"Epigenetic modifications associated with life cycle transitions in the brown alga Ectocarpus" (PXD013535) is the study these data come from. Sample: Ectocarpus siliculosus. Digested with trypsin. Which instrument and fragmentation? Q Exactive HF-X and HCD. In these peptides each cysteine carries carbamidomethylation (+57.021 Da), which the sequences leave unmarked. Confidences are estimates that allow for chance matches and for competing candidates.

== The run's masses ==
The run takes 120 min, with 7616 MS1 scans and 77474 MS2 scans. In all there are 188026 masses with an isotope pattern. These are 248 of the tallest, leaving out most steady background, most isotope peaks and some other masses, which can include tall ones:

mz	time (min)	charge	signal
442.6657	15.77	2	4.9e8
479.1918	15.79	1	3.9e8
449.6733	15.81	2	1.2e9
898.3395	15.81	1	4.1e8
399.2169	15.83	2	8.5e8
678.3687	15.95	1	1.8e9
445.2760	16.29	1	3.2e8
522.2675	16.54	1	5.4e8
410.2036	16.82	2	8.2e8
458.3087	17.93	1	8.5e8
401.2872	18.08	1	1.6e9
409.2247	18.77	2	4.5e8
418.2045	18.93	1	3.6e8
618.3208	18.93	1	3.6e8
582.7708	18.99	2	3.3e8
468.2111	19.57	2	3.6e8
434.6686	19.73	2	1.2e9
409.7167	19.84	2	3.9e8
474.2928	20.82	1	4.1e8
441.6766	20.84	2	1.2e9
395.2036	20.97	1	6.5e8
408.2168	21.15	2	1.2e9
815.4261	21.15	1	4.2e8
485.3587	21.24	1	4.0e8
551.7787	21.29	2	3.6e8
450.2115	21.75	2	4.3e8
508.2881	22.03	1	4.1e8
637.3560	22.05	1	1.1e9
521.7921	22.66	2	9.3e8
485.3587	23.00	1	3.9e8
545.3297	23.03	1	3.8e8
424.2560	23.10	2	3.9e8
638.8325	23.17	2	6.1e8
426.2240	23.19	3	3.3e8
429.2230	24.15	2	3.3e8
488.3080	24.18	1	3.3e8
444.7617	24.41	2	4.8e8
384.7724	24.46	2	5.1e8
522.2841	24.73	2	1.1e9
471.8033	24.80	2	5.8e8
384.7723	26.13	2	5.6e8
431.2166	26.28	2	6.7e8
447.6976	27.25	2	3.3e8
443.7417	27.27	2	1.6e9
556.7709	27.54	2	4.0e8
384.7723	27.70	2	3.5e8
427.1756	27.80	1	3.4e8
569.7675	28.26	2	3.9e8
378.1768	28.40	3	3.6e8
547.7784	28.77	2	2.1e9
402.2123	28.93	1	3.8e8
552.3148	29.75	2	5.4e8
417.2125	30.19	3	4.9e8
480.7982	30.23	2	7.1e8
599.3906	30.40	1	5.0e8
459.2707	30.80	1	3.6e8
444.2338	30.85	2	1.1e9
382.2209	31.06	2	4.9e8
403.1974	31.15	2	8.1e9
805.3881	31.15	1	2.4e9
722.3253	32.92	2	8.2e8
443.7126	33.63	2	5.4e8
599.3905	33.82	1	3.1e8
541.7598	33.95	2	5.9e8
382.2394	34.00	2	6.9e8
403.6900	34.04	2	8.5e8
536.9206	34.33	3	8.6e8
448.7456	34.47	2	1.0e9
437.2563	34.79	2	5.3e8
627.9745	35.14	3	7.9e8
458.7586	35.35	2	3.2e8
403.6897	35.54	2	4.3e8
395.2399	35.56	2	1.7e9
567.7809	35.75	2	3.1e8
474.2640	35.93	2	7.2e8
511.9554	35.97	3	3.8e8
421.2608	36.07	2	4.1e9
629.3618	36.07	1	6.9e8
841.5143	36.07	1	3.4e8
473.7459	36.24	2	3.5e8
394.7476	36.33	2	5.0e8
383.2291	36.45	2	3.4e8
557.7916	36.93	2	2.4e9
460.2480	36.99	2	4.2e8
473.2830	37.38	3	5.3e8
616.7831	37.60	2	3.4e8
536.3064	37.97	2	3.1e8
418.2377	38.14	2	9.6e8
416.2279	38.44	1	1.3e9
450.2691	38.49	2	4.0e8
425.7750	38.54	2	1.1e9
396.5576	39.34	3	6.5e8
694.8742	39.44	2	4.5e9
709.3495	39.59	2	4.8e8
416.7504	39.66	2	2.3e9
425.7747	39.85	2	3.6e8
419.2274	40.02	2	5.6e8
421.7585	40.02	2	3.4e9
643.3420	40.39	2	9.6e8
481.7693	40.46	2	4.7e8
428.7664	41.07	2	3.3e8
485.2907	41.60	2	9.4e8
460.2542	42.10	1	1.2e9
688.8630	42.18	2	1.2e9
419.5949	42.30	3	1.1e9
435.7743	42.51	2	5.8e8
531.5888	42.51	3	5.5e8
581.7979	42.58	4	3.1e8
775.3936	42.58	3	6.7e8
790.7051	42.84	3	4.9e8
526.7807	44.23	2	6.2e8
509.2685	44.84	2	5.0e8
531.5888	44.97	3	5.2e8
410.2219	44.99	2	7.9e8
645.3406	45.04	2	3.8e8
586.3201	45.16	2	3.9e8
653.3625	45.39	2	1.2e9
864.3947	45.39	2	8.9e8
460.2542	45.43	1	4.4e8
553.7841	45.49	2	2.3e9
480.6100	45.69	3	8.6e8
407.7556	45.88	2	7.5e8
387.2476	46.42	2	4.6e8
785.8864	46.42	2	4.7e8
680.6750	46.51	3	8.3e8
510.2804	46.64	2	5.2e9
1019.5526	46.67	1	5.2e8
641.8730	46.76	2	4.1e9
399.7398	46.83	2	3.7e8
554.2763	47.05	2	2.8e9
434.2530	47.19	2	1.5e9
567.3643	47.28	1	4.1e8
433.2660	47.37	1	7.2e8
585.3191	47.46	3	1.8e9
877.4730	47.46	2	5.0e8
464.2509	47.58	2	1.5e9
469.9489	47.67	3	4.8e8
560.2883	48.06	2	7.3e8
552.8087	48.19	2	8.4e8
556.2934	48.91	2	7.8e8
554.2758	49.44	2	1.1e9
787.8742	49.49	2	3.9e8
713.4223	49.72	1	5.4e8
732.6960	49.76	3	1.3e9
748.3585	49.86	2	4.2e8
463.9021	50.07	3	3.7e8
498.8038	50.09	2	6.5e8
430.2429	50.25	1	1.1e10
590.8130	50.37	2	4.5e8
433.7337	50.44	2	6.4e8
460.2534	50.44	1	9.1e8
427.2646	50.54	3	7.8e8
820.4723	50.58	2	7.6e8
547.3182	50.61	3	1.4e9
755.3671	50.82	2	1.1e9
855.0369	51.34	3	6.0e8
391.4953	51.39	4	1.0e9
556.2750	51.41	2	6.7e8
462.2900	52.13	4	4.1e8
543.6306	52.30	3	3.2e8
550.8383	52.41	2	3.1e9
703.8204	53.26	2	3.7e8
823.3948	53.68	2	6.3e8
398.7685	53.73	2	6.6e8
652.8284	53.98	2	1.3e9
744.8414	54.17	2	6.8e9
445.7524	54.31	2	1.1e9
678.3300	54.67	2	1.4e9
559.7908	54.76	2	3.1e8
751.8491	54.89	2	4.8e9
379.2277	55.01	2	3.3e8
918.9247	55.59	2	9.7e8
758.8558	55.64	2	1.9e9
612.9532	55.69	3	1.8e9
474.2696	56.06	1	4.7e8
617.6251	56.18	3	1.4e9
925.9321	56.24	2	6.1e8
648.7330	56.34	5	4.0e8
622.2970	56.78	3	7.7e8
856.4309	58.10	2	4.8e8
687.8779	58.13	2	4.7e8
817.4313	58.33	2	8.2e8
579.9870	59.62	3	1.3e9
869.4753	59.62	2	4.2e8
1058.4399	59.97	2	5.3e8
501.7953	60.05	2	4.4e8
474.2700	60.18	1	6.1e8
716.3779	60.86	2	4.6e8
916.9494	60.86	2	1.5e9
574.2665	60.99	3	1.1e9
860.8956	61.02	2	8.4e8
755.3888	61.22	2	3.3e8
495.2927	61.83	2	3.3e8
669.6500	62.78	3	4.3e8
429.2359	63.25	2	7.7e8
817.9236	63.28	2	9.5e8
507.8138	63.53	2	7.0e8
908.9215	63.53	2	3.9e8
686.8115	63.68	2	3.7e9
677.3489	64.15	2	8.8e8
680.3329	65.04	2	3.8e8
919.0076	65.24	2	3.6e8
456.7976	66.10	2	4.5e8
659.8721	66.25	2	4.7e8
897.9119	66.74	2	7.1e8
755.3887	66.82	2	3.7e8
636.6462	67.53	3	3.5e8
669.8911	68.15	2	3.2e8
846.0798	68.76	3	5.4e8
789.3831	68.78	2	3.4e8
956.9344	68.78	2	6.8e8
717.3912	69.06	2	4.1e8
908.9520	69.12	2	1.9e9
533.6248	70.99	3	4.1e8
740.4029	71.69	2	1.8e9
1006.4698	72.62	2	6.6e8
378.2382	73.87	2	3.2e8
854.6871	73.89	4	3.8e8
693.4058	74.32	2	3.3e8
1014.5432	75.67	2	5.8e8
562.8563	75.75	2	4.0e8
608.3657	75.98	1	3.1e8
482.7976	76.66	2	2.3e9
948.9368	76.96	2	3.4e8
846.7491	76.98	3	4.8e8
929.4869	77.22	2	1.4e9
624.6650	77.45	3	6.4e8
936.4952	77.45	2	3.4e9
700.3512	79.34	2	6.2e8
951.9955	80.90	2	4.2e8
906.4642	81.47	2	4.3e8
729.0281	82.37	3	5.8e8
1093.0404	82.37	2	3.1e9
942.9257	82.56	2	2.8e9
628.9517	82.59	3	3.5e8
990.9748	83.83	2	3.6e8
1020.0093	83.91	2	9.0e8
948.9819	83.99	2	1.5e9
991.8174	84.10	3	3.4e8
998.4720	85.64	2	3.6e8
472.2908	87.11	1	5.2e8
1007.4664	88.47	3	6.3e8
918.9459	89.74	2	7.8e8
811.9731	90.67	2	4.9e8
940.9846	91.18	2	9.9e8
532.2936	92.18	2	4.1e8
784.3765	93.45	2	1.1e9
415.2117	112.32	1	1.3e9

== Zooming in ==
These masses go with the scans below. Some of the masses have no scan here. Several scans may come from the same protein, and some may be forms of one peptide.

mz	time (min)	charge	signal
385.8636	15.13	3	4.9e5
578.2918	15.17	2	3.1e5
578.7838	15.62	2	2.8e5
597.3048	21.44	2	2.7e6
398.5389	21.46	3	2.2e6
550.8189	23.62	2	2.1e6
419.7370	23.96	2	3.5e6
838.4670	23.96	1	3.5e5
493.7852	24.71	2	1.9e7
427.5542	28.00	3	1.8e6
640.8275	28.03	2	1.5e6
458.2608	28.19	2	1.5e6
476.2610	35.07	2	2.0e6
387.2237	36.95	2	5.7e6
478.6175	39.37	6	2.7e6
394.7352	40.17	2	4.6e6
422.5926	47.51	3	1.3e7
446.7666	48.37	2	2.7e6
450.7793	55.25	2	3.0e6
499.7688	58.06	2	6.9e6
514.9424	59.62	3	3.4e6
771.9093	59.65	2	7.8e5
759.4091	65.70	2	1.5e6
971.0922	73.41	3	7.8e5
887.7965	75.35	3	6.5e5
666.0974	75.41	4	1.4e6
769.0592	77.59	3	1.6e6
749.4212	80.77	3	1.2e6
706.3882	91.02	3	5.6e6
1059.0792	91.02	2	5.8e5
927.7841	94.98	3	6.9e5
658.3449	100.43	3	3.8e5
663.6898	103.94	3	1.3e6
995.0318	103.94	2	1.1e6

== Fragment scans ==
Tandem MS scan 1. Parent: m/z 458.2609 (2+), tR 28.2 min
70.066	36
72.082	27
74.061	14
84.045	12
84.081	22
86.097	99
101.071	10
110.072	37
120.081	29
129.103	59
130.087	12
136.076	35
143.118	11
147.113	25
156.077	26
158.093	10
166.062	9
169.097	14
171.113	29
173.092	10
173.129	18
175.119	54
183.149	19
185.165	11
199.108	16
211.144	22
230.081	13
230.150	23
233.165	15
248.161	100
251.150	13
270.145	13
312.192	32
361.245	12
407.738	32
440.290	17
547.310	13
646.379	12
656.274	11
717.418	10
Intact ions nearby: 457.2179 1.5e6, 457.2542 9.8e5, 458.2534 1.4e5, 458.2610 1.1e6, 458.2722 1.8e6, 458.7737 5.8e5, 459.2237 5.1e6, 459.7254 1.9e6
Marked peaks: 70.066 [immonium P]; 72.082 [immonium V]; 74.061 [a1]; 84.045 [immonium E-H2O]; 84.081 [immonium K-NH3]; 129.103 [y1-H2O]; 130.087 [y1-NH3]; 147.113 [y1]; 171.113 [a2]; 199.108 [b2]; 230.150 [y2-H2O]; 248.161 [y2]; 270.145 [b3]; 407.738 [y8²⁺]; 547.310 [y5]; 646.379 [y6]; 717.418 [y7]
Likeliest peptide: TPAVAVETK (confident)

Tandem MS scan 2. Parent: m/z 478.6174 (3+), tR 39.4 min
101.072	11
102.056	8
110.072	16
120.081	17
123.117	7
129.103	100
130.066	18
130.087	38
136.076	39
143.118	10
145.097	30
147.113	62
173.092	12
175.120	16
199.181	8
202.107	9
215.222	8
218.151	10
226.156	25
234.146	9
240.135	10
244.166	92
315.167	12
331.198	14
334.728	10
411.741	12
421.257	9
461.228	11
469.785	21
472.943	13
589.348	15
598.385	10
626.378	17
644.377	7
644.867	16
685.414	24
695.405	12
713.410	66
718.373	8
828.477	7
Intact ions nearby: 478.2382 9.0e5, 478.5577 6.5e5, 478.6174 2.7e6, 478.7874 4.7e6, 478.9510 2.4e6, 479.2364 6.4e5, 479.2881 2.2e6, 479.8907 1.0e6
Marked peaks: 101.072 [immonium Q]; 102.056 [immonium E]; 120.081 [immonium F]; 129.103 [y1-H2O]; 130.087 [y1-NH3]; 147.113 [y1]; 240.135 [b2-NH3]; 411.741 [y7²⁺]; 472.943 [parent-NH3³⁺]; 589.348 [y10²⁺]; 644.377 [b11²⁺]; 644.867 [y11-NH3²⁺]
Likeliest peptide: KQLIEDK(+14.02)TFGLK (unlikely); KQLIED(+14.02)KTFGLK (unlikely); KQLIE(+14.02)DKTFGLK (unlikely)
The site of the modification is ambiguous.

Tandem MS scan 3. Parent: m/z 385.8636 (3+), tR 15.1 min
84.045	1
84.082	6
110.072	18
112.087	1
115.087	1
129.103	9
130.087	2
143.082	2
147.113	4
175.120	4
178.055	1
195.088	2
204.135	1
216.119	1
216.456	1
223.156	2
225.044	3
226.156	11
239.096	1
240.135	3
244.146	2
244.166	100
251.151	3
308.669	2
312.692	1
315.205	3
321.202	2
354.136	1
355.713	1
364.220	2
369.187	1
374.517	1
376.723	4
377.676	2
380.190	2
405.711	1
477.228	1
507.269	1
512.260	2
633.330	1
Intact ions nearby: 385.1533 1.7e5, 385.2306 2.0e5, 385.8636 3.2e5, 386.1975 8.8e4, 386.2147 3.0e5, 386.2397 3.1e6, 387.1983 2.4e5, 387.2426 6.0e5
Marked peaks: 84.045 [immonium Q-NH3]; 84.082 [immonium K-NH3]; 110.072 [immonium H]; 129.103 [y1-H2O]; 130.087 [y1-NH3]; 147.113 [y1]; 204.135 [y2]; 223.156 [a2]; 251.151 [b2]; 380.190 [parent-NH3³⁺]; 507.269 [b4]; 512.260 [y5]
Likeliest peptide: HLQQHGHNGK (confident)

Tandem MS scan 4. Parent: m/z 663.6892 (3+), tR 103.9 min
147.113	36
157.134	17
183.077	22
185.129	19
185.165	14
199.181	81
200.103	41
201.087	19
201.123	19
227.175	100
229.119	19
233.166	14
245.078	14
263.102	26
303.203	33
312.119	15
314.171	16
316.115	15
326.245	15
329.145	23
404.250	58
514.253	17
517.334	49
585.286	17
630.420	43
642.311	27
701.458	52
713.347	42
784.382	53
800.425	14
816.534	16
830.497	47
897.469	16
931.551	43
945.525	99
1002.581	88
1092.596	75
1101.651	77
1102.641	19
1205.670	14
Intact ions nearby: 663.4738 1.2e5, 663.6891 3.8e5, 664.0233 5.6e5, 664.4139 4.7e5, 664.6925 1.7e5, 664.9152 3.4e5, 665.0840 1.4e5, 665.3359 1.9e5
Marked peaks: 147.113 [y1]; 157.134 [internal-LA-CO]; 183.077 [b2-NH3]; 185.129 [internal-LA]; 200.103 [b2]; 201.087 [internal-EA]; 245.078 [internal-DE]; 263.102 [internal-FD]; 303.203 [y3]; 312.119 [b3-NH3]; 314.171 [internal-AEL]; 316.115 [internal-DEA]; 329.145 [b3]; 404.250 [y4]; 517.334 [y5]; 630.420 [y6]; 642.311 [b6]; 701.458 [y7]; 713.347 [b7]; 784.382 [b8]; 830.497 [y8]; 897.469 [b9]; 945.525 [y9]; 1092.596 [y10]; 1205.670 [y11]
Likeliest peptide: AQEAELAALFDEALLTGVK (confident)
Another precursor seems to contribute: ILVADGSLVLTVK/2 at m/z 664.41, with 227.175 [b2]; 326.245 [b3]; 931.551 [y9]; 1002.581 [y10]; 1101.651 [y11]

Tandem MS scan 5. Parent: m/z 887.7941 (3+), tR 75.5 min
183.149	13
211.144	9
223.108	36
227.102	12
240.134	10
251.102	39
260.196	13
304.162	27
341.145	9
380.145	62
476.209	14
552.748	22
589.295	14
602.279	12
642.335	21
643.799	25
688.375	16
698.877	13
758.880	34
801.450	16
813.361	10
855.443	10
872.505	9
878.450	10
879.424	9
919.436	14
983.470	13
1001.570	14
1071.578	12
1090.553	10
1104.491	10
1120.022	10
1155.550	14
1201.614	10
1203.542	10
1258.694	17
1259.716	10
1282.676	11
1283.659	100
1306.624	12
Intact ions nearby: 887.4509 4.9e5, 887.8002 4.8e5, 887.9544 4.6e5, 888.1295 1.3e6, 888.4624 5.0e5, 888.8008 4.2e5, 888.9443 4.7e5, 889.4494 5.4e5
Marked peaks: 260.196 [y2]; 552.748 [b8²⁺]; 602.279 [b9²⁺]; 643.799 [b10-H2O²⁺]; 813.361 [b6]; 872.505 [y8]; 1001.570 [y9]; 1104.491 [b8]; 1201.614 [b21²⁺]; 1203.542 [b9]; 1258.694 [y12]
Likeliest peptide: DFLHHYYQVTVGSLELAANKDIK (probable)

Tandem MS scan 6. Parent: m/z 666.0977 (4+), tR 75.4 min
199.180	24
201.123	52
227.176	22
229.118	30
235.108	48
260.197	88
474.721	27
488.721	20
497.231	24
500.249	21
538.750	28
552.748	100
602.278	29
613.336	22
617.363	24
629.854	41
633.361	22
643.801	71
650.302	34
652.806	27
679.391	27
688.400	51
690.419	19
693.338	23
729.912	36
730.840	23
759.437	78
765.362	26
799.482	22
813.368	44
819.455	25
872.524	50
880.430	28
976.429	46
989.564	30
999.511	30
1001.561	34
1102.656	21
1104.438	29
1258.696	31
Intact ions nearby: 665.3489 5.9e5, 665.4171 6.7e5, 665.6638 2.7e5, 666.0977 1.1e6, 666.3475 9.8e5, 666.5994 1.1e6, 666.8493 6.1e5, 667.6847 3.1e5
The same neutral mass as scan 5, in a different charge state and at about the same time. Recurring here: scan 5's b6, b8²⁺, b9²⁺, y2, y8, y9 and y12.
Marked peaks: 201.123 [internal-VT]; 229.118 [internal-DI]; 235.108 [a2]; 260.197 [y2]; 488.721 [b7²⁺]; 552.748 [b8²⁺]; 602.278 [b9²⁺]; 617.363 [y5]; 629.854 [y12²⁺]; 643.801 [b10-H2O²⁺]; 650.302 [b5]; 652.806 [b10²⁺]; 679.391 [y13²⁺]; 688.400 [y6]; 693.338 [b11-H2O²⁺]; 729.912 [y14²⁺]; 759.437 [y7]; 765.362 [b13-H2O²⁺]; 813.368 [b6]; 872.524 [y8]; 976.429 [b7]; 1001.561 [y9]; 1258.696 [y12]
Likeliest peptide: DFLHHYYQVTVGSLELAANKDIK (confident)

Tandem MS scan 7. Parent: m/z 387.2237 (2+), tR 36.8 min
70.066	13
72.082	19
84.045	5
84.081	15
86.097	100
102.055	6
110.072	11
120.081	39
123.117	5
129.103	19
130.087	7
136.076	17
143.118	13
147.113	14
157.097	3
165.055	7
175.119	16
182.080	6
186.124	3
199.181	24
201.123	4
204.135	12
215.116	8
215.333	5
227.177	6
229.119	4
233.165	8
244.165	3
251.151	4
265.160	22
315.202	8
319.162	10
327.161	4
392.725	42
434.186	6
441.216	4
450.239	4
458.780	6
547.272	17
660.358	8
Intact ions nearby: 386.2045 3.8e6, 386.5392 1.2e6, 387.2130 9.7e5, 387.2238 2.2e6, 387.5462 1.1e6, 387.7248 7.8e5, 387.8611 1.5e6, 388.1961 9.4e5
Marked peaks: 84.081 [immonium K-NH3]; 86.097 [immonium L/I]; 129.103 [y1-H2O]; 130.087 [y1-NH3]; 147.113 [y1]; 186.124 [y2-H2O]; 199.181 [a2]; 204.135 [y2]; 227.177 [b2]; 319.162 [y3]; 547.272 [y5]; 660.358 [y6]
Likeliest peptide: LLDLDGK (unlikely); LLLDDGK (unlikely); LLLDGDK (unlikely)
The evidence is split between these peptides.

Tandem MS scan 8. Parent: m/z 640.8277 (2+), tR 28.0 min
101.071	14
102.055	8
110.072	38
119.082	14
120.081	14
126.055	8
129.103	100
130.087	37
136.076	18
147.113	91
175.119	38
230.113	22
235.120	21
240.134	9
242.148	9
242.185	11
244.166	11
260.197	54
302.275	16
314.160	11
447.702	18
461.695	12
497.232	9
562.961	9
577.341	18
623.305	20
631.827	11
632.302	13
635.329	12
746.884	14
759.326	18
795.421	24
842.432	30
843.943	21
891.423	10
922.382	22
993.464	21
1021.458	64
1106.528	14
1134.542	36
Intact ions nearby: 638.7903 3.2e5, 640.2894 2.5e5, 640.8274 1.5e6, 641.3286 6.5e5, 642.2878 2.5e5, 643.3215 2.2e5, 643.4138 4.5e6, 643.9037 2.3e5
Marked peaks: 101.071 [immonium Q]; 102.055 [immonium E]; 129.103 [y1-H2O]; 130.087 [y1-NH3]; 136.076 [immonium Y]; 147.113 [y1]; 230.113 [b2]; 242.185 [y2-H2O]; 260.197 [y2]; 461.695 [b7²⁺]; 631.827 [parent-H2O²⁺]; 759.326 [b6]; 922.382 [b7]; 993.464 [a8]; 1021.458 [b8]; 1134.542 [b9]
Likeliest peptide: TQEERDYVLK (confident)

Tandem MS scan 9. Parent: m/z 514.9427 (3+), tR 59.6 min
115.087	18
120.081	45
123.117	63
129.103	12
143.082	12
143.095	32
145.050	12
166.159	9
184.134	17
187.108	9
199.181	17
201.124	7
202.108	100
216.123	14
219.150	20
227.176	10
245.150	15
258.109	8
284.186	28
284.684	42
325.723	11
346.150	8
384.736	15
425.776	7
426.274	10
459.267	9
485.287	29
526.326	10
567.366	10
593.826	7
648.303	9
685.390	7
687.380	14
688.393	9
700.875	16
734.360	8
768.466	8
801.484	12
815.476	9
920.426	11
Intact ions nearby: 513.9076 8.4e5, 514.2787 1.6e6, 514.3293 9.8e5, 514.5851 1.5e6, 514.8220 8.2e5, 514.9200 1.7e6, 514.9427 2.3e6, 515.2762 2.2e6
Marked peaks: 115.087 [a2]; 143.082 [b2]; 258.109 [b3]; 459.267 [y4]; 593.826 [y10²⁺]; 687.380 [y6]; 700.875 [y12²⁺]; 815.476 [y7]
Likeliest peptide: AADVEELKDIVQGR (probable)

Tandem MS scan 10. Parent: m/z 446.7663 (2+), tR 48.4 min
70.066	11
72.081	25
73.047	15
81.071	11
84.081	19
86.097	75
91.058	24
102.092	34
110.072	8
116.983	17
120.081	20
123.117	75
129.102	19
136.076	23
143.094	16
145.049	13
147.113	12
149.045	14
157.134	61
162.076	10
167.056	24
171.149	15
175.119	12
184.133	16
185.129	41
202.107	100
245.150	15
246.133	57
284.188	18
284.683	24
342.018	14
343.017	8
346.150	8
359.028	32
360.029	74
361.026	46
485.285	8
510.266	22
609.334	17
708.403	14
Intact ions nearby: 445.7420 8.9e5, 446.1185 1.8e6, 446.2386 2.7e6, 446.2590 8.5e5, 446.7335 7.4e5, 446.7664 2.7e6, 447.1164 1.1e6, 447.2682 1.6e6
Marked peaks: 72.081 [immonium V]; 86.097 [immonium L/I]; 120.081 [immonium F]; 157.134 [a2]; 175.119 [y1]; 185.129 [b2]; 510.266 [y4]; 609.334 [y5]; 708.403 [y6]
Likeliest peptide: AIVVFTSR (likely)

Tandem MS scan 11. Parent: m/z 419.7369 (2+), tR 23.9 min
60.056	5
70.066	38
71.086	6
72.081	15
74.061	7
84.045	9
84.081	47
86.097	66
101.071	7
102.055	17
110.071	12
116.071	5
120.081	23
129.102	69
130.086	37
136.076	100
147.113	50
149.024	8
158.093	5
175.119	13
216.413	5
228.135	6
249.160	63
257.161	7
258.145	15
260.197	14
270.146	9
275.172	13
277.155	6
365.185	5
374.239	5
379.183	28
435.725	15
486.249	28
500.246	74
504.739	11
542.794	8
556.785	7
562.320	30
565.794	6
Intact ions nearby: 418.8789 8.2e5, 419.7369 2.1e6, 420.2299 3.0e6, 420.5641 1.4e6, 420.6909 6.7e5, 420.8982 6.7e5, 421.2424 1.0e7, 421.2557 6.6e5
Marked peaks: 72.081 [immonium V]; 74.061 [immonium T]; 84.045 [immonium Q-NH3]; 84.081 [immonium K-NH3]; 86.097 [immonium L/I]; 101.071 [immonium Q]; 129.102 [y1-H2O]; 130.086 [y1-NH3]; 136.076 [immonium Y]; 147.113 [y1]; 228.135 [internal-VQ]; 249.160 [a2]; 257.161 [y2-H2O]; 258.145 [y2-NH3]; 275.172 [y2]; 277.155 [b2]; 374.239 [y3]; 562.320 [y5]
Likeliest peptide: YISTVQK (probable)

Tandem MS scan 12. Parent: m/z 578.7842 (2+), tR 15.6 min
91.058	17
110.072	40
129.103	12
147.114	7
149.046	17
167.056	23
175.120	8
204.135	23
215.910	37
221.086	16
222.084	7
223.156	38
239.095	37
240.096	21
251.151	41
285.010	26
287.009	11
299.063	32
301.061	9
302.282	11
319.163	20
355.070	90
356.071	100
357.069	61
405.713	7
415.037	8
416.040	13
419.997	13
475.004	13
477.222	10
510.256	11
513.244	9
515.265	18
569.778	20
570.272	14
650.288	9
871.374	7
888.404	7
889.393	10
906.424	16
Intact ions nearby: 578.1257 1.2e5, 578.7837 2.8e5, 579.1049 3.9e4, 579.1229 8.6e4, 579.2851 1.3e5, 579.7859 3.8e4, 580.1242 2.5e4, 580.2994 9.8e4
Compared with scan 3, this peptide measures about 0.98 Da heavier. Recurring here: that scan's b2, y1 and y2. Moved by the same mass: that scan's y5 to 513.244.
Marked peaks: 110.072 [immonium H]; 129.103 [y1-H2O]; 147.114 [y1]; 204.135 [y2]; 223.156 [a2]; 251.151 [b2]; 319.163 [y3]; 477.222 [b8²⁺]; 510.256 [y9²⁺]; 513.244 [y5]; 569.778 [parent-H2O²⁺]; 570.272 [parent-NH3²⁺]; 889.393 [y8-NH3]; 906.424 [y8]
Likeliest peptide: HLQQHGHN(+0.98)GK (confident)

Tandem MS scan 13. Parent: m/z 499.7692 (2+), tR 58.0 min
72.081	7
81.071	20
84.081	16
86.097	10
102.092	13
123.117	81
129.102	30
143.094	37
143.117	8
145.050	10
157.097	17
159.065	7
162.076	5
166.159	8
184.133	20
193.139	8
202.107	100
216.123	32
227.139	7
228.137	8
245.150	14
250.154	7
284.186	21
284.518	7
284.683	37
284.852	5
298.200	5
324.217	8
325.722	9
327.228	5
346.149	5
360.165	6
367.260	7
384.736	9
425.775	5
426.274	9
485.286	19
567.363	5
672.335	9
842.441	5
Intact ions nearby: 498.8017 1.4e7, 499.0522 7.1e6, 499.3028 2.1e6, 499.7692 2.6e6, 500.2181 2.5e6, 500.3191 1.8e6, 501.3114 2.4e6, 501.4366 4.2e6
Marked peaks: 72.081 [immonium V]; 84.081 [immonium K-NH3]; 129.102 [a2]; 157.097 [b2]; 228.137 [b3]; 672.335 [y6]; 842.441 [y8]
Likeliest peptide: GVAVSFFGSK (probable)

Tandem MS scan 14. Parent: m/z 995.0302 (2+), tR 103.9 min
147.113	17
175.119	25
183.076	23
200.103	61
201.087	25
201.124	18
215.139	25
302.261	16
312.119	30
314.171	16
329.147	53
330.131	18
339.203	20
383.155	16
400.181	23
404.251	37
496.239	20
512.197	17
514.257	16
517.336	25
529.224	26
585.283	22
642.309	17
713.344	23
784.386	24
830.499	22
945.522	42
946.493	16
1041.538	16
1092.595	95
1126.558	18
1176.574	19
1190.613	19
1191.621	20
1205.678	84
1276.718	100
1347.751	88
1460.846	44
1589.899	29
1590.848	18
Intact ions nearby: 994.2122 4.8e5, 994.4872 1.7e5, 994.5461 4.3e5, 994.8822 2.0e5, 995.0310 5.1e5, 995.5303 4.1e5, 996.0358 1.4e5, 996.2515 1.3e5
The same neutral mass as scan 4, in a different charge state and at about the same time. Recurring here: that scan's b8, y1, y4, y5, y8, y9, y10 and y11.
Marked peaks: 147.113 [y1]; 183.076 [b2-NH3]; 200.103 [b2]; 201.087 [internal-EA]; 215.139 [internal-LT]; 312.119 [b3-NH3]; 314.171 [internal-AEL]; 329.147 [b3]; 330.131 [internal-EAE]; 383.155 [b4-NH3]; 400.181 [b4]; 404.251 [y4]; 512.197 [b5-NH3]; 517.336 [y5]; 529.224 [b5]; 642.309 [b6]; 713.344 [b7]; 784.386 [b8]; 830.499 [y8]; 945.522 [y9]; 1092.595 [y10]; 1205.678 [y11]; 1276.718 [y12]; 1347.751 [y13]; 1460.846 [y14]; 1589.899 [y15]
Likeliest peptide: AQEAELAALFDEALLTGVK (confident)

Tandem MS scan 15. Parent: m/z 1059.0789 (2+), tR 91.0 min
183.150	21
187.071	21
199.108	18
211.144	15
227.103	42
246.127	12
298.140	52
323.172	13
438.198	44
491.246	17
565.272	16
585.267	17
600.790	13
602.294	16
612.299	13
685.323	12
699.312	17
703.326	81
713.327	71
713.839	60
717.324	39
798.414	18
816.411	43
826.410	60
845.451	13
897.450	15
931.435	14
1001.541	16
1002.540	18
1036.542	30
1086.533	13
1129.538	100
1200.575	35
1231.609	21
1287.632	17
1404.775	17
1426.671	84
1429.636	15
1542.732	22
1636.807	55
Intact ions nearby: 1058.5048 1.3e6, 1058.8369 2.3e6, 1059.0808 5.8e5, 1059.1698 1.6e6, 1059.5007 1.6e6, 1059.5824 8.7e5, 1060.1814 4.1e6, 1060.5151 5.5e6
Marked peaks: 897.450 [b9]
Likeliest peptide: AQEAELAALFDEALLTGVKK (possible); GSSIGPVGEGKIGSNVFSRLR (unlikely)
The evidence is split between these peptides.

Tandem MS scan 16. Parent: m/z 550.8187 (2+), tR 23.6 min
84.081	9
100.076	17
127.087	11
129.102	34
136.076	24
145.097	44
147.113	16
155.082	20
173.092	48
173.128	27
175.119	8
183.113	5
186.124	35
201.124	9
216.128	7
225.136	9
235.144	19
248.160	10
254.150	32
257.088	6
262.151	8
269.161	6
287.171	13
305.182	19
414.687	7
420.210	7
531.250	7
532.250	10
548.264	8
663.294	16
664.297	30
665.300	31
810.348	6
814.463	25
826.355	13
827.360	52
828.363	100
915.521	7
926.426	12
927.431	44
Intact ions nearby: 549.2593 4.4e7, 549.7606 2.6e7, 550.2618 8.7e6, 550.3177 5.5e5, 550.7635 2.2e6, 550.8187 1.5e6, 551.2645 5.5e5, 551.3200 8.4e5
Marked peaks: 84.081 [immonium K-NH3]; 129.102 [y1-H2O]; 147.113 [y1]; 186.124 [b2]; 248.160 [y2]; 269.161 [b3-H2O]; 287.171 [b3]; 814.463 [y8]; 915.521 [y9]
Likeliest peptide: GKTPAVAVETK (probable)

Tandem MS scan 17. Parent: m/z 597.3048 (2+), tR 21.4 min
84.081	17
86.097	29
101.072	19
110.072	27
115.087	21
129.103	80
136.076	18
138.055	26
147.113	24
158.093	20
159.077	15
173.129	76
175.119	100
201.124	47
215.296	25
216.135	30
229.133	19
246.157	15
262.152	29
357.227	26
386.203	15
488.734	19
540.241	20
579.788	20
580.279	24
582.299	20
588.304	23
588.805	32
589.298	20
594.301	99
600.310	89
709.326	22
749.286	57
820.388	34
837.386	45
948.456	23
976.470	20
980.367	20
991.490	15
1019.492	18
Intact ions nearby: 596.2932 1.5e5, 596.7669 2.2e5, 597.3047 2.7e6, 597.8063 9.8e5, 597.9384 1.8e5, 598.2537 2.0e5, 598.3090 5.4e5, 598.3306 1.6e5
Marked peaks: 86.097 [immonium L/I]; 101.072 [immonium Q]; 136.076 [immonium Y]; 158.093 [y1-NH3]; 173.129 [a2]; 175.119 [y1]; 201.124 [b2]; 229.133 [y2-NH3]; 246.157 [y2]; 357.227 [b3]; 488.734 [y8-NH3²⁺]; 582.299 [b5-H2O]; 588.304 [parent-H2O²⁺]; 588.805 [parent-H2O²⁺ iso1]; 594.301 [y5]; 600.310 [b5]; 709.326 [y6]; 820.388 [b7]; 837.386 [y7]; 948.456 [b8]; 976.470 [y8-NH3]; 1019.492 [b9]
Likeliest peptide: SLRQDGYQAR (confident)

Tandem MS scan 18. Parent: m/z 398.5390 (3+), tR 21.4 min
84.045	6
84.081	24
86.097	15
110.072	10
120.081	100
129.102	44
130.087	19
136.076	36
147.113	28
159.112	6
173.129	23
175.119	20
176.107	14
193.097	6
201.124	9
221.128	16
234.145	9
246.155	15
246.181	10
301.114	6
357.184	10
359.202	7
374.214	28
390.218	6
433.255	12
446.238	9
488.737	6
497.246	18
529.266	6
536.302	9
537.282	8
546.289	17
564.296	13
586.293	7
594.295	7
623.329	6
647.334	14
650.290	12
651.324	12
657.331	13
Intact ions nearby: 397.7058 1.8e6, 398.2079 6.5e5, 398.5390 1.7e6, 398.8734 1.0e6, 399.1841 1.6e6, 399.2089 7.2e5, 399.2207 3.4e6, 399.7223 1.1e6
Same neutral mass as scan 17, in a different charge state and at about the same time. Recurring here: scan 17's b2, y1, y2 and y5.
Marked peaks: 84.045 [immonium Q-NH3]; 86.097 [immonium L/I]; 136.076 [immonium Y]; 173.129 [a2]; 175.119 [y1]; 201.124 [b2]; 246.155 [y2]; 301.114 [internal-QDG]; 357.184 [y3-NH3]; 374.214 [y3]; 488.737 [y8-NH3²⁺]; 497.246 [y8²⁺]; 537.282 [y4]; 594.295 [y5]; 657.331 [b6]
Likeliest peptide: SLRQDGYQAR (confident)

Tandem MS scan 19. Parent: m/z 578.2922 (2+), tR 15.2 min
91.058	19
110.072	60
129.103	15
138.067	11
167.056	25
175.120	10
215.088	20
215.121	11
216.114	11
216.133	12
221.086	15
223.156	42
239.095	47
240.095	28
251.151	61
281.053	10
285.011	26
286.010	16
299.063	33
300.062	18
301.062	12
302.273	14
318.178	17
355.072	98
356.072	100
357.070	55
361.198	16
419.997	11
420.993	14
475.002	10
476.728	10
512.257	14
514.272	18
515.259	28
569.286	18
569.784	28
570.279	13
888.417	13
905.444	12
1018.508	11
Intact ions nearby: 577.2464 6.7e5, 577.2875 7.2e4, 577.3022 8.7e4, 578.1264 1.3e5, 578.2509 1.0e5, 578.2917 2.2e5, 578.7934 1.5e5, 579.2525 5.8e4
Compared with scan 12, the neutral mass is about 0.98 Da lighter. Shared peaks include scan 12's b2. Moved by the same mass, divided by the ion's charge: scan 12's b8²⁺ to 476.728, y3 to 318.178, y5 to 512.257, y8 to 905.444.
Marked peaks: 110.072 [immonium H]; 129.103 [y1-H2O]; 223.156 [a2]; 251.151 [b2]; 318.178 [y3]; 361.198 [b3-H2O]; 476.728 [b8²⁺]; 512.257 [y5]; 569.286 [parent-H2O²⁺]; 569.784 [parent-NH3²⁺]; 888.417 [y8-NH3]; 905.444 [y8]; 1018.508 [y9]
Likeliest peptide: HLQQHGHNGK (confident)

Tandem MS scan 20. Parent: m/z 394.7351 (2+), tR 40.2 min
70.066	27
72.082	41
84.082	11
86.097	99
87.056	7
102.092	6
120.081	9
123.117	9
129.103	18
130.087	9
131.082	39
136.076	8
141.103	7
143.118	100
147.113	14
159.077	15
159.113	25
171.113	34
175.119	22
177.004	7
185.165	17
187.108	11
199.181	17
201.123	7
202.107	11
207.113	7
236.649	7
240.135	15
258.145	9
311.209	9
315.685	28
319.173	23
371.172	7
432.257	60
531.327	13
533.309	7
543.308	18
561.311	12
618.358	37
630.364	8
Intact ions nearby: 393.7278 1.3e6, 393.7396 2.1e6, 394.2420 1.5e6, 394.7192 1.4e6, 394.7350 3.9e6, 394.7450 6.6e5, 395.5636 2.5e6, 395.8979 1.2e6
Marked peaks: 72.082 [immonium V]; 86.097 [immonium L/I]; 143.118 [a2]; 159.113 [internal-SV-CO]; 171.113 [b2]; 175.119 [y1]; 187.108 [internal-SV]; 201.123 [internal-LS]; 240.135 [b3-H2O]; 258.145 [b3]; 319.173 [y3]; 432.257 [y4]; 531.327 [y5]; 618.358 [y6]
Likeliest peptide: GLSVLSGR (confident)

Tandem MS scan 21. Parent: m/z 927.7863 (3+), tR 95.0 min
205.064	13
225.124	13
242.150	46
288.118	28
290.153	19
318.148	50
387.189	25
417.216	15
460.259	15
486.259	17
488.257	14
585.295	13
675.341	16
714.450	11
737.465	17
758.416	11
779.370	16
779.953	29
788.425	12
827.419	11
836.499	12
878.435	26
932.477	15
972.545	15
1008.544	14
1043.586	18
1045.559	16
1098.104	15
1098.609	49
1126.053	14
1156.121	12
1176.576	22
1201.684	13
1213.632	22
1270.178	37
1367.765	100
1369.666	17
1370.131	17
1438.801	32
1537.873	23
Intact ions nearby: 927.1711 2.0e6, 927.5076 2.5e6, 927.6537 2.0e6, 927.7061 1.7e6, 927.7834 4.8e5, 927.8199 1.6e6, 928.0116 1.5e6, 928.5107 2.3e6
Marked peaks: none
Likeliest peptide: QVQETFVIEEGEKTLEDMIEEQR with an M+1 precursor (unlikely); IAM(+15.99)PRSGGGGGGGGGGGGGGGGGGVLVPSAGRER (unlikely)
The evidence is split between these peptides.

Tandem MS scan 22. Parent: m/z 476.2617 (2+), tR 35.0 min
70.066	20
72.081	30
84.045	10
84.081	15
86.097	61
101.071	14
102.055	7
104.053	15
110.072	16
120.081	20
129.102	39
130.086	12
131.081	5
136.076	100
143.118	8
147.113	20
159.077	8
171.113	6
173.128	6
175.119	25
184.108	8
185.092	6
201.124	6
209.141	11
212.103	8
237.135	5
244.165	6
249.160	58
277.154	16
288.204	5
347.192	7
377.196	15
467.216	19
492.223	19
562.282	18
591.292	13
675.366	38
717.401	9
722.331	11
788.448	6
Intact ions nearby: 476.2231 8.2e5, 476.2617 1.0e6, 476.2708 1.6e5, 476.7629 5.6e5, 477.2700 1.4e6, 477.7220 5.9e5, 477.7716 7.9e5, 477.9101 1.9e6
Marked peaks: 84.045 [immonium E-H2O]; 84.081 [immonium K-NH3]; 86.097 [immonium L/I]; 101.071 [immonium Q]; 102.055 [immonium E]; 129.102 [y1-H2O]; 130.086 [y1-NH3]; 136.076 [immonium Y]; 147.113 [y1]; 173.128 [internal-LS-CO]; 201.124 [internal-LS]; 249.160 [a2]; 277.154 [b2]; 347.192 [y3]; 562.282 [y5]; 675.366 [y6]; 788.448 [y7]
Likeliest peptide: YLLSQAEK (probable)

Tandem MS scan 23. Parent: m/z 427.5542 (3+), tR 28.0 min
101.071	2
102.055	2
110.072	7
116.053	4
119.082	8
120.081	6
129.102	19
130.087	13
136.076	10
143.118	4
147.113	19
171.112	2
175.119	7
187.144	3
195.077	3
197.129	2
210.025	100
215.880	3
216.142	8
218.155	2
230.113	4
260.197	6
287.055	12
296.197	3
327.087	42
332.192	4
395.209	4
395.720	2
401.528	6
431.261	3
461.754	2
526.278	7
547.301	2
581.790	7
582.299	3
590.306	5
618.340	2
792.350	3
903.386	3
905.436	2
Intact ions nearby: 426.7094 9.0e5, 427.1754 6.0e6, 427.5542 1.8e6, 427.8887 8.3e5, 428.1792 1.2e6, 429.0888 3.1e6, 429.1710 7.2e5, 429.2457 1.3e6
The same neutral mass as scan 8, in a different charge state and at about the same time. Recurring here: that scan's b2, y1 and y2.
Marked peaks: 101.071 [immonium Q]; 102.055 [immonium E]; 129.102 [y1-H2O]; 130.087 [y1-NH3]; 136.076 [immonium Y]; 147.113 [y1]; 230.113 [b2]; 260.197 [y2]; 461.754 [y7²⁺]; 526.278 [y8²⁺]; 581.790 [y9-NH3²⁺]; 590.306 [y9²⁺]
Likeliest peptide: TQEERDYVLK (confident)

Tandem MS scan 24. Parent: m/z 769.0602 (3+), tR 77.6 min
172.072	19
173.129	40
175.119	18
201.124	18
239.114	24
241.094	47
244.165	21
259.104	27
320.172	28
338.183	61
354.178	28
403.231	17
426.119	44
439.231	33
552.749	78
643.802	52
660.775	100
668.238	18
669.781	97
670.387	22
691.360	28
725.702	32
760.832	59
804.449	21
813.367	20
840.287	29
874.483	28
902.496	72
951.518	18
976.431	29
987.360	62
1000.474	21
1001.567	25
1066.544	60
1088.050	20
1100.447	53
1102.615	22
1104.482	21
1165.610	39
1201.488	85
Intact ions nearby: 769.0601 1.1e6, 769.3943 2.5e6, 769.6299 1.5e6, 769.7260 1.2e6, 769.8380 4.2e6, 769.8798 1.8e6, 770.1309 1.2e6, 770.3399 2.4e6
Compared with scan 5, the neutral mass is about 356.20 Da lighter. Recurring here: that scan's b6, b8 and b8²⁺. Shifted by that mass: that scan's y12 to 902.496 (y9 here).
Marked peaks: 403.231 [y4]; 552.749 [b8²⁺]; 643.802 [b10-H2O²⁺]; 813.367 [b6]; 902.496 [y9]; 976.431 [b7]; 1001.567 [y10]; 1102.615 [y11]; 1104.482 [b8]
Likeliest peptide: DFLHHYYQVTVGSLELAANK (probable)

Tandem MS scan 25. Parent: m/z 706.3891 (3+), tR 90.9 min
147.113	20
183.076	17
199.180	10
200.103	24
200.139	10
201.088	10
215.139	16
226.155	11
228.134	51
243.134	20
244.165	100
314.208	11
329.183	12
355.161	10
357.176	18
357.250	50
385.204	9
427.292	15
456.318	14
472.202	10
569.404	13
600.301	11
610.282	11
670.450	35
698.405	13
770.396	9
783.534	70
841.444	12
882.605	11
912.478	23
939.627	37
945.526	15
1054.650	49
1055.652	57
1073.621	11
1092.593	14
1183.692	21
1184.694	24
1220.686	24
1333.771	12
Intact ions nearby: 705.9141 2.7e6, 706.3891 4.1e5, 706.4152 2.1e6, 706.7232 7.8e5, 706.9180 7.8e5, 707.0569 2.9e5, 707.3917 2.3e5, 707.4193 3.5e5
Relative to scan 14, this peptide measures about 128.10 Da heavier. The peaks in common include that scan's b2 and y1. Moved by the same mass: scan 14's y9 to 1073.621 (y10 here), y10 to 1220.686 (y11 here), y11 to 1333.771 (y12 here).
Marked peaks: 147.113 [y1]; 183.076 [b2-NH3]; 200.103 [b2]; 357.250 [y3-NH3]; 1073.621 [y10]; 1220.686 [y11]; 1333.771 [y12]
Likeliest peptide: AQEAELAALFDEALLTGVKK (possible); KAQEAELAALFDEALLTGVK (unlikely)
The evidence is split between these peptides.
Another precursor seems to contribute: GGLEDGVLTLVLPK/2 at m/z 705.91, with 228.134 [b3]; 244.165 [y2]; 357.176 [b4]; 456.318 [y4]; 472.202 [b5]; 569.404 [y5]; 670.450 [y6]; 783.534 [y7]; 882.605 [y8]; 939.627 [y9]; 1054.650 [y10]; 1183.692 [y11]

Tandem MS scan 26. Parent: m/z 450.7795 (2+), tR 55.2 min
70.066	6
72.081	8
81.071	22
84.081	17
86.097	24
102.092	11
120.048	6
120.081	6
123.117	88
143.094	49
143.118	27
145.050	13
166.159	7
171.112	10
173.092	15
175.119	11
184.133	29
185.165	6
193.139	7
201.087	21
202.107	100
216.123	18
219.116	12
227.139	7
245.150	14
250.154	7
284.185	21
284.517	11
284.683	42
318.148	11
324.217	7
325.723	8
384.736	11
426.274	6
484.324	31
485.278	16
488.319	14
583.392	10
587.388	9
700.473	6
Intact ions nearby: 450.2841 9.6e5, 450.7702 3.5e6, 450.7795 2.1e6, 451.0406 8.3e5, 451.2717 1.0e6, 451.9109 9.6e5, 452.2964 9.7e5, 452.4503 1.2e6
Marked peaks: 72.081 [immonium V]; 86.097 [immonium L/I]; 173.092 [a2]; 175.119 [y1]; 201.087 [b2]; 488.319 [y4]; 587.388 [y5]; 700.473 [y6]
Likeliest peptide: AELVSIIR (probable)

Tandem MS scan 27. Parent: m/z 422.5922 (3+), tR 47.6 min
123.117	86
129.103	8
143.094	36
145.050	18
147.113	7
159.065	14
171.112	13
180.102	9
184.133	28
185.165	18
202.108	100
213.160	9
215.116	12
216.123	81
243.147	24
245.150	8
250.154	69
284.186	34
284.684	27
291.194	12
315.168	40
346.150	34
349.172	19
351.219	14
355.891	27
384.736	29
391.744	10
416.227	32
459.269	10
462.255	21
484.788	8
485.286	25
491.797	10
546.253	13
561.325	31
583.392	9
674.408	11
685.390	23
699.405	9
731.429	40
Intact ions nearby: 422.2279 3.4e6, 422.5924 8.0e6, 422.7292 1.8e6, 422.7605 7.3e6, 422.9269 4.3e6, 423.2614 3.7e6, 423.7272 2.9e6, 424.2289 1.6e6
Marked peaks: none
Likeliest peptide: unidentified
A peptide near this m/z would explain some peaks: LGIVISDK/2 at m/z 422.76, with 147.113 [y1]; 171.112 [b2]; 349.172 [y3]; 462.255 [y4]; 561.325 [y5]; 674.408 [y6]; 731.429 [y7]

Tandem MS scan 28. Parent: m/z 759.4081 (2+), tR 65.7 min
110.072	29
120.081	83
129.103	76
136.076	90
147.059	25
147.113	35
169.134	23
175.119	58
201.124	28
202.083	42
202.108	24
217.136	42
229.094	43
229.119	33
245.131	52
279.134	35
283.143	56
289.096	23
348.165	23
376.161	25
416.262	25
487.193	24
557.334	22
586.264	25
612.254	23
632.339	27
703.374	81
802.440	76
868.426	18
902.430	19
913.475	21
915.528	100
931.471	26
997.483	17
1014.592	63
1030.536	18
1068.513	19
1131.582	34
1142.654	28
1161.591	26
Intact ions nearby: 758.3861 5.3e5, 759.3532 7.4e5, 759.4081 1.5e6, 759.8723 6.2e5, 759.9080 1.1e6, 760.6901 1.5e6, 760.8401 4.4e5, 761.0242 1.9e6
Marked peaks: 120.081 [immonium F]; 175.119 [y1]; 229.094 [b3]; 348.165 [a4]; 376.161 [b4]; 416.262 [y4]; 487.193 [b5-NH3]; 586.264 [b6-NH3]; 632.339 [y6]; 703.374 [y7]; 802.440 [y8]; 915.528 [y9]; 1014.592 [y10]; 1142.654 [y11]
Likeliest peptide: GGNFQVLVATDVAAR (confident)

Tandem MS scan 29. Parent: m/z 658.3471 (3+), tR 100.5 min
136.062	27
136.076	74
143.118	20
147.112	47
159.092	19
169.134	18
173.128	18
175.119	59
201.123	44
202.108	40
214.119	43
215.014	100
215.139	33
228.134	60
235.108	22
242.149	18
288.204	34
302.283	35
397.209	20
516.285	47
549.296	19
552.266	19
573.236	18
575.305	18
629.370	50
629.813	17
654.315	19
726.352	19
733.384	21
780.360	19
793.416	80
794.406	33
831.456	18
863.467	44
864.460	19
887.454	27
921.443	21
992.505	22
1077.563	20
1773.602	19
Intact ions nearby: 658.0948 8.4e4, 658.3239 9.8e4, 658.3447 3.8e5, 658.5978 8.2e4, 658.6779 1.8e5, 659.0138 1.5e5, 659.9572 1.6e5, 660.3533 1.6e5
Marked peaks: none
Likeliest peptide: none found

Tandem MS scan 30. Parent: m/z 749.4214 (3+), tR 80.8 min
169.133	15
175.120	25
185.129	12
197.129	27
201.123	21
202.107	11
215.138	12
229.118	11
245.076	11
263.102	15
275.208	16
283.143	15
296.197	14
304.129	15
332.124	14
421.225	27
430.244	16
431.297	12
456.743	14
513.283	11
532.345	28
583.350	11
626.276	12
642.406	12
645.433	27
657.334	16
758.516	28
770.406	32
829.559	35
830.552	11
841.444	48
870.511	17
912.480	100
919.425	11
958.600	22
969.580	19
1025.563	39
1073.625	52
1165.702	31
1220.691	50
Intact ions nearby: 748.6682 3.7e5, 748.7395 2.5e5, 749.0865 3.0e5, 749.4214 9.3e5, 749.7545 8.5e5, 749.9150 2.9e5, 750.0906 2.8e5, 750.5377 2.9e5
Marked peaks: 185.129 [internal-LA]; 197.129 [internal-LT-H2O]; 215.138 [internal-LT]; 245.076 [internal-DE]; 263.102 [internal-FD]; 275.208 [y2]; 421.225 [b8²⁺]; 431.297 [y4]; 456.743 [b9²⁺]; 513.283 [b10²⁺]; 532.345 [y5]; 645.433 [y6]; 758.516 [y7]; 770.406 [b7]; 829.559 [y8]; 841.444 [b8]; 912.480 [b9]; 958.600 [y9]; 1025.563 [b10]; 1073.625 [y10]; 1220.691 [y11]
Likeliest peptide: KAQEAELAALFDEALLTGVKK with an M+1 precursor (confident)

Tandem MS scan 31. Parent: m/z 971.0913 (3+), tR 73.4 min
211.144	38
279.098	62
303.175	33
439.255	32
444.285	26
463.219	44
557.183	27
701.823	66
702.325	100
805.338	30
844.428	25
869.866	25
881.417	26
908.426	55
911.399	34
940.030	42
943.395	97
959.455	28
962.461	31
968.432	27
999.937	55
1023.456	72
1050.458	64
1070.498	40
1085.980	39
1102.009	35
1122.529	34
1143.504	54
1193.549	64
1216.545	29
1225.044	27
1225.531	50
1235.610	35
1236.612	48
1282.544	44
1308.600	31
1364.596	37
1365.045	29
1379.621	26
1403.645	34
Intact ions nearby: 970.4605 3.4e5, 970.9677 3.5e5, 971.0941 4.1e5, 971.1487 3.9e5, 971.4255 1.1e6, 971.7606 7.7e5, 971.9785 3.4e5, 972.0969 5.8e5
Marked peaks: 279.098 [internal-YD]; 303.175 [y2]; 463.219 [b4]; 805.338 [y14²⁺]; 844.428 [y7-CH4SO]; 869.866 [y15²⁺]; 908.426 [y7]; 911.399 [y16-CH4SO²⁺]; 943.395 [y16²⁺]; 959.455 [y8-CH4SO]; 999.937 [y17²⁺]; 1023.456 [y8]; 1050.458 [y18²⁺]; 1085.980 [y19²⁺]; 1122.529 [y9]; 1143.504 [y20²⁺]; 1193.549 [y10]; 1225.044 [y21²⁺]; 1282.544 [y22²⁺]; 1308.600 [y11]; 1379.621 [y12]
Likeliest peptide: ALYDYDATLFEDDADAVDNDTM(+15.99)KQR (confident)

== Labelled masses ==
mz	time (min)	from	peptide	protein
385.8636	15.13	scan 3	HLQQHGHNGK	RNA helicase (D7FGZ5)
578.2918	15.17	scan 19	HLQQHGHNGK	RNA helicase (D7FGZ5)
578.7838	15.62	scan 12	HLQQHGHN(+0.98)GK	RNA helicase (D7FGZ5)
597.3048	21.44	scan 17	SLRQDGYQAR	RNA helicase (D7FGZ5)
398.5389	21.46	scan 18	SLRQDGYQAR	RNA helicase (D7FGZ5)
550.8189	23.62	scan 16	GKTPAVAVETK	ZC3H15/TMA46 family C-terminal domain-containing protein (D8LTJ1)
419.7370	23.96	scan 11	YISTVQK	ZC3H15/TMA46 family C-terminal domain-containing protein (D8LTJ1)
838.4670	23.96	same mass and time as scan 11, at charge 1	YISTVQK	ZC3H15/TMA46 family C-terminal domain-containing protein (D8LTJ1)
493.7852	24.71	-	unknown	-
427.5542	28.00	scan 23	TQEERDYVLK	RNA helicase (D7FGZ5)
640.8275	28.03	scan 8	TQEERDYVLK	RNA helicase (D7FGZ5)
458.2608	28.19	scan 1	TPAVAVETK	ZC3H15/TMA46 family C-terminal domain-containing protein (D8LTJ1)
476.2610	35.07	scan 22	YLLSQAEK	PYK
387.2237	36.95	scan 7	LLDLDGK (only a guess)	-
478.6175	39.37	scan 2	KQLIEDK(+14.02)TFGLK (only a guess)	ZC3H15/TMA46 family C-terminal domain-containing protein (D8LTJ1), if the peptide is right
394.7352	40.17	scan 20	GLSVLSGR	ZC3H15/TMA46 family C-terminal domain-containing protein (D8LTJ1)
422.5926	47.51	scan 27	unknown	-
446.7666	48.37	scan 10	AIVVFTSR (uncertain)	PYK, if the peptide is right
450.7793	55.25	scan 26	AELVSIIR	PYK
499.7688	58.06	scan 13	GVAVSFFGSK	RNA helicase (D7FGZ5)
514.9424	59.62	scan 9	AADVEELKDIVQGR	PYK
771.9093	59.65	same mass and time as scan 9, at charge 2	AADVEELKDIVQGR	PYK
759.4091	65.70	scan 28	GGNFQVLVATDVAAR	RNA helicase (D7FGZ5)
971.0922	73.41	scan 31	ALYDYDATLFEDDADAVDNDTM(+15.99)KQR	ZC3H15/TMA46 family C-terminal domain-containing protein (D8LTJ1)
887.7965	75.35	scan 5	DFLHHYYQVTVGSLELAANKDIK	RNA helicase (D7FGZ5)
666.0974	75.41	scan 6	DFLHHYYQVTVGSLELAANKDIK	RNA helicase (D7FGZ5)
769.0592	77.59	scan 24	DFLHHYYQVTVGSLELAANK	RNA helicase (D7FGZ5)
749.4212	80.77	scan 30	KAQEAELAALFDEALLTGVKK with an M+1 precursor	ZC3H15/TMA46 family C-terminal domain-containing protein (D8LTJ1)
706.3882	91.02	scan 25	AQEAELAALFDEALLTGVKK (uncertain)	ZC3H15/TMA46 family C-terminal domain-containing protein (D8LTJ1), if the peptide is right
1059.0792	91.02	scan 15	AQEAELAALFDEALLTGVKK (uncertain)	ZC3H15/TMA46 family C-terminal domain-containing protein (D8LTJ1), if the peptide is right
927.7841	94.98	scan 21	QVQETFVIEEGEKTLEDMIEEQR with an M+1 precursor (only a guess)	ZC3H15/TMA46 family C-terminal domain-containing protein (D8LTJ1), if the peptide is right
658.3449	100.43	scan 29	unknown	-
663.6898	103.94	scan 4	AQEAELAALFDEALLTGVK	ZC3H15/TMA46 family C-terminal domain-containing protein (D8LTJ1)
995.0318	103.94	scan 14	AQEAELAALFDEALLTGVK	ZC3H15/TMA46 family C-terminal domain-containing protein (D8LTJ1)

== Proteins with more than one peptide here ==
- Scans 1, 4, 11, 14, 16, 20, 30 and 31: 7 peptides of ZC3H15/TMA46 family C-terminal domain-containing protein (Esi_0082_0053, D8LTJ1). These scans cover residues 39-45, 71-91, 98-108 and 182-214 of its 270 residues. Scans 2, 15, 21 and 25 may belong here too.
- Scans 3, 5, 6, 8, 12, 13, 17, 18, 19, 23, 24 and 28: 7 peptides of RNA helicase (Esi_0104_0010, D7FGZ5). These scans cover residues 324-346, 364-373, 390-399, 406-415, 419-433 and 469-478 of its 519 residues.
- Scans 9, 22 and 26: 3 peptides of Pyruvate kinase (PYK, D8LP24). These scans cover residues 163-170, 316-329 and 459-466 of its 623 residues. Scan 10 may belong here too.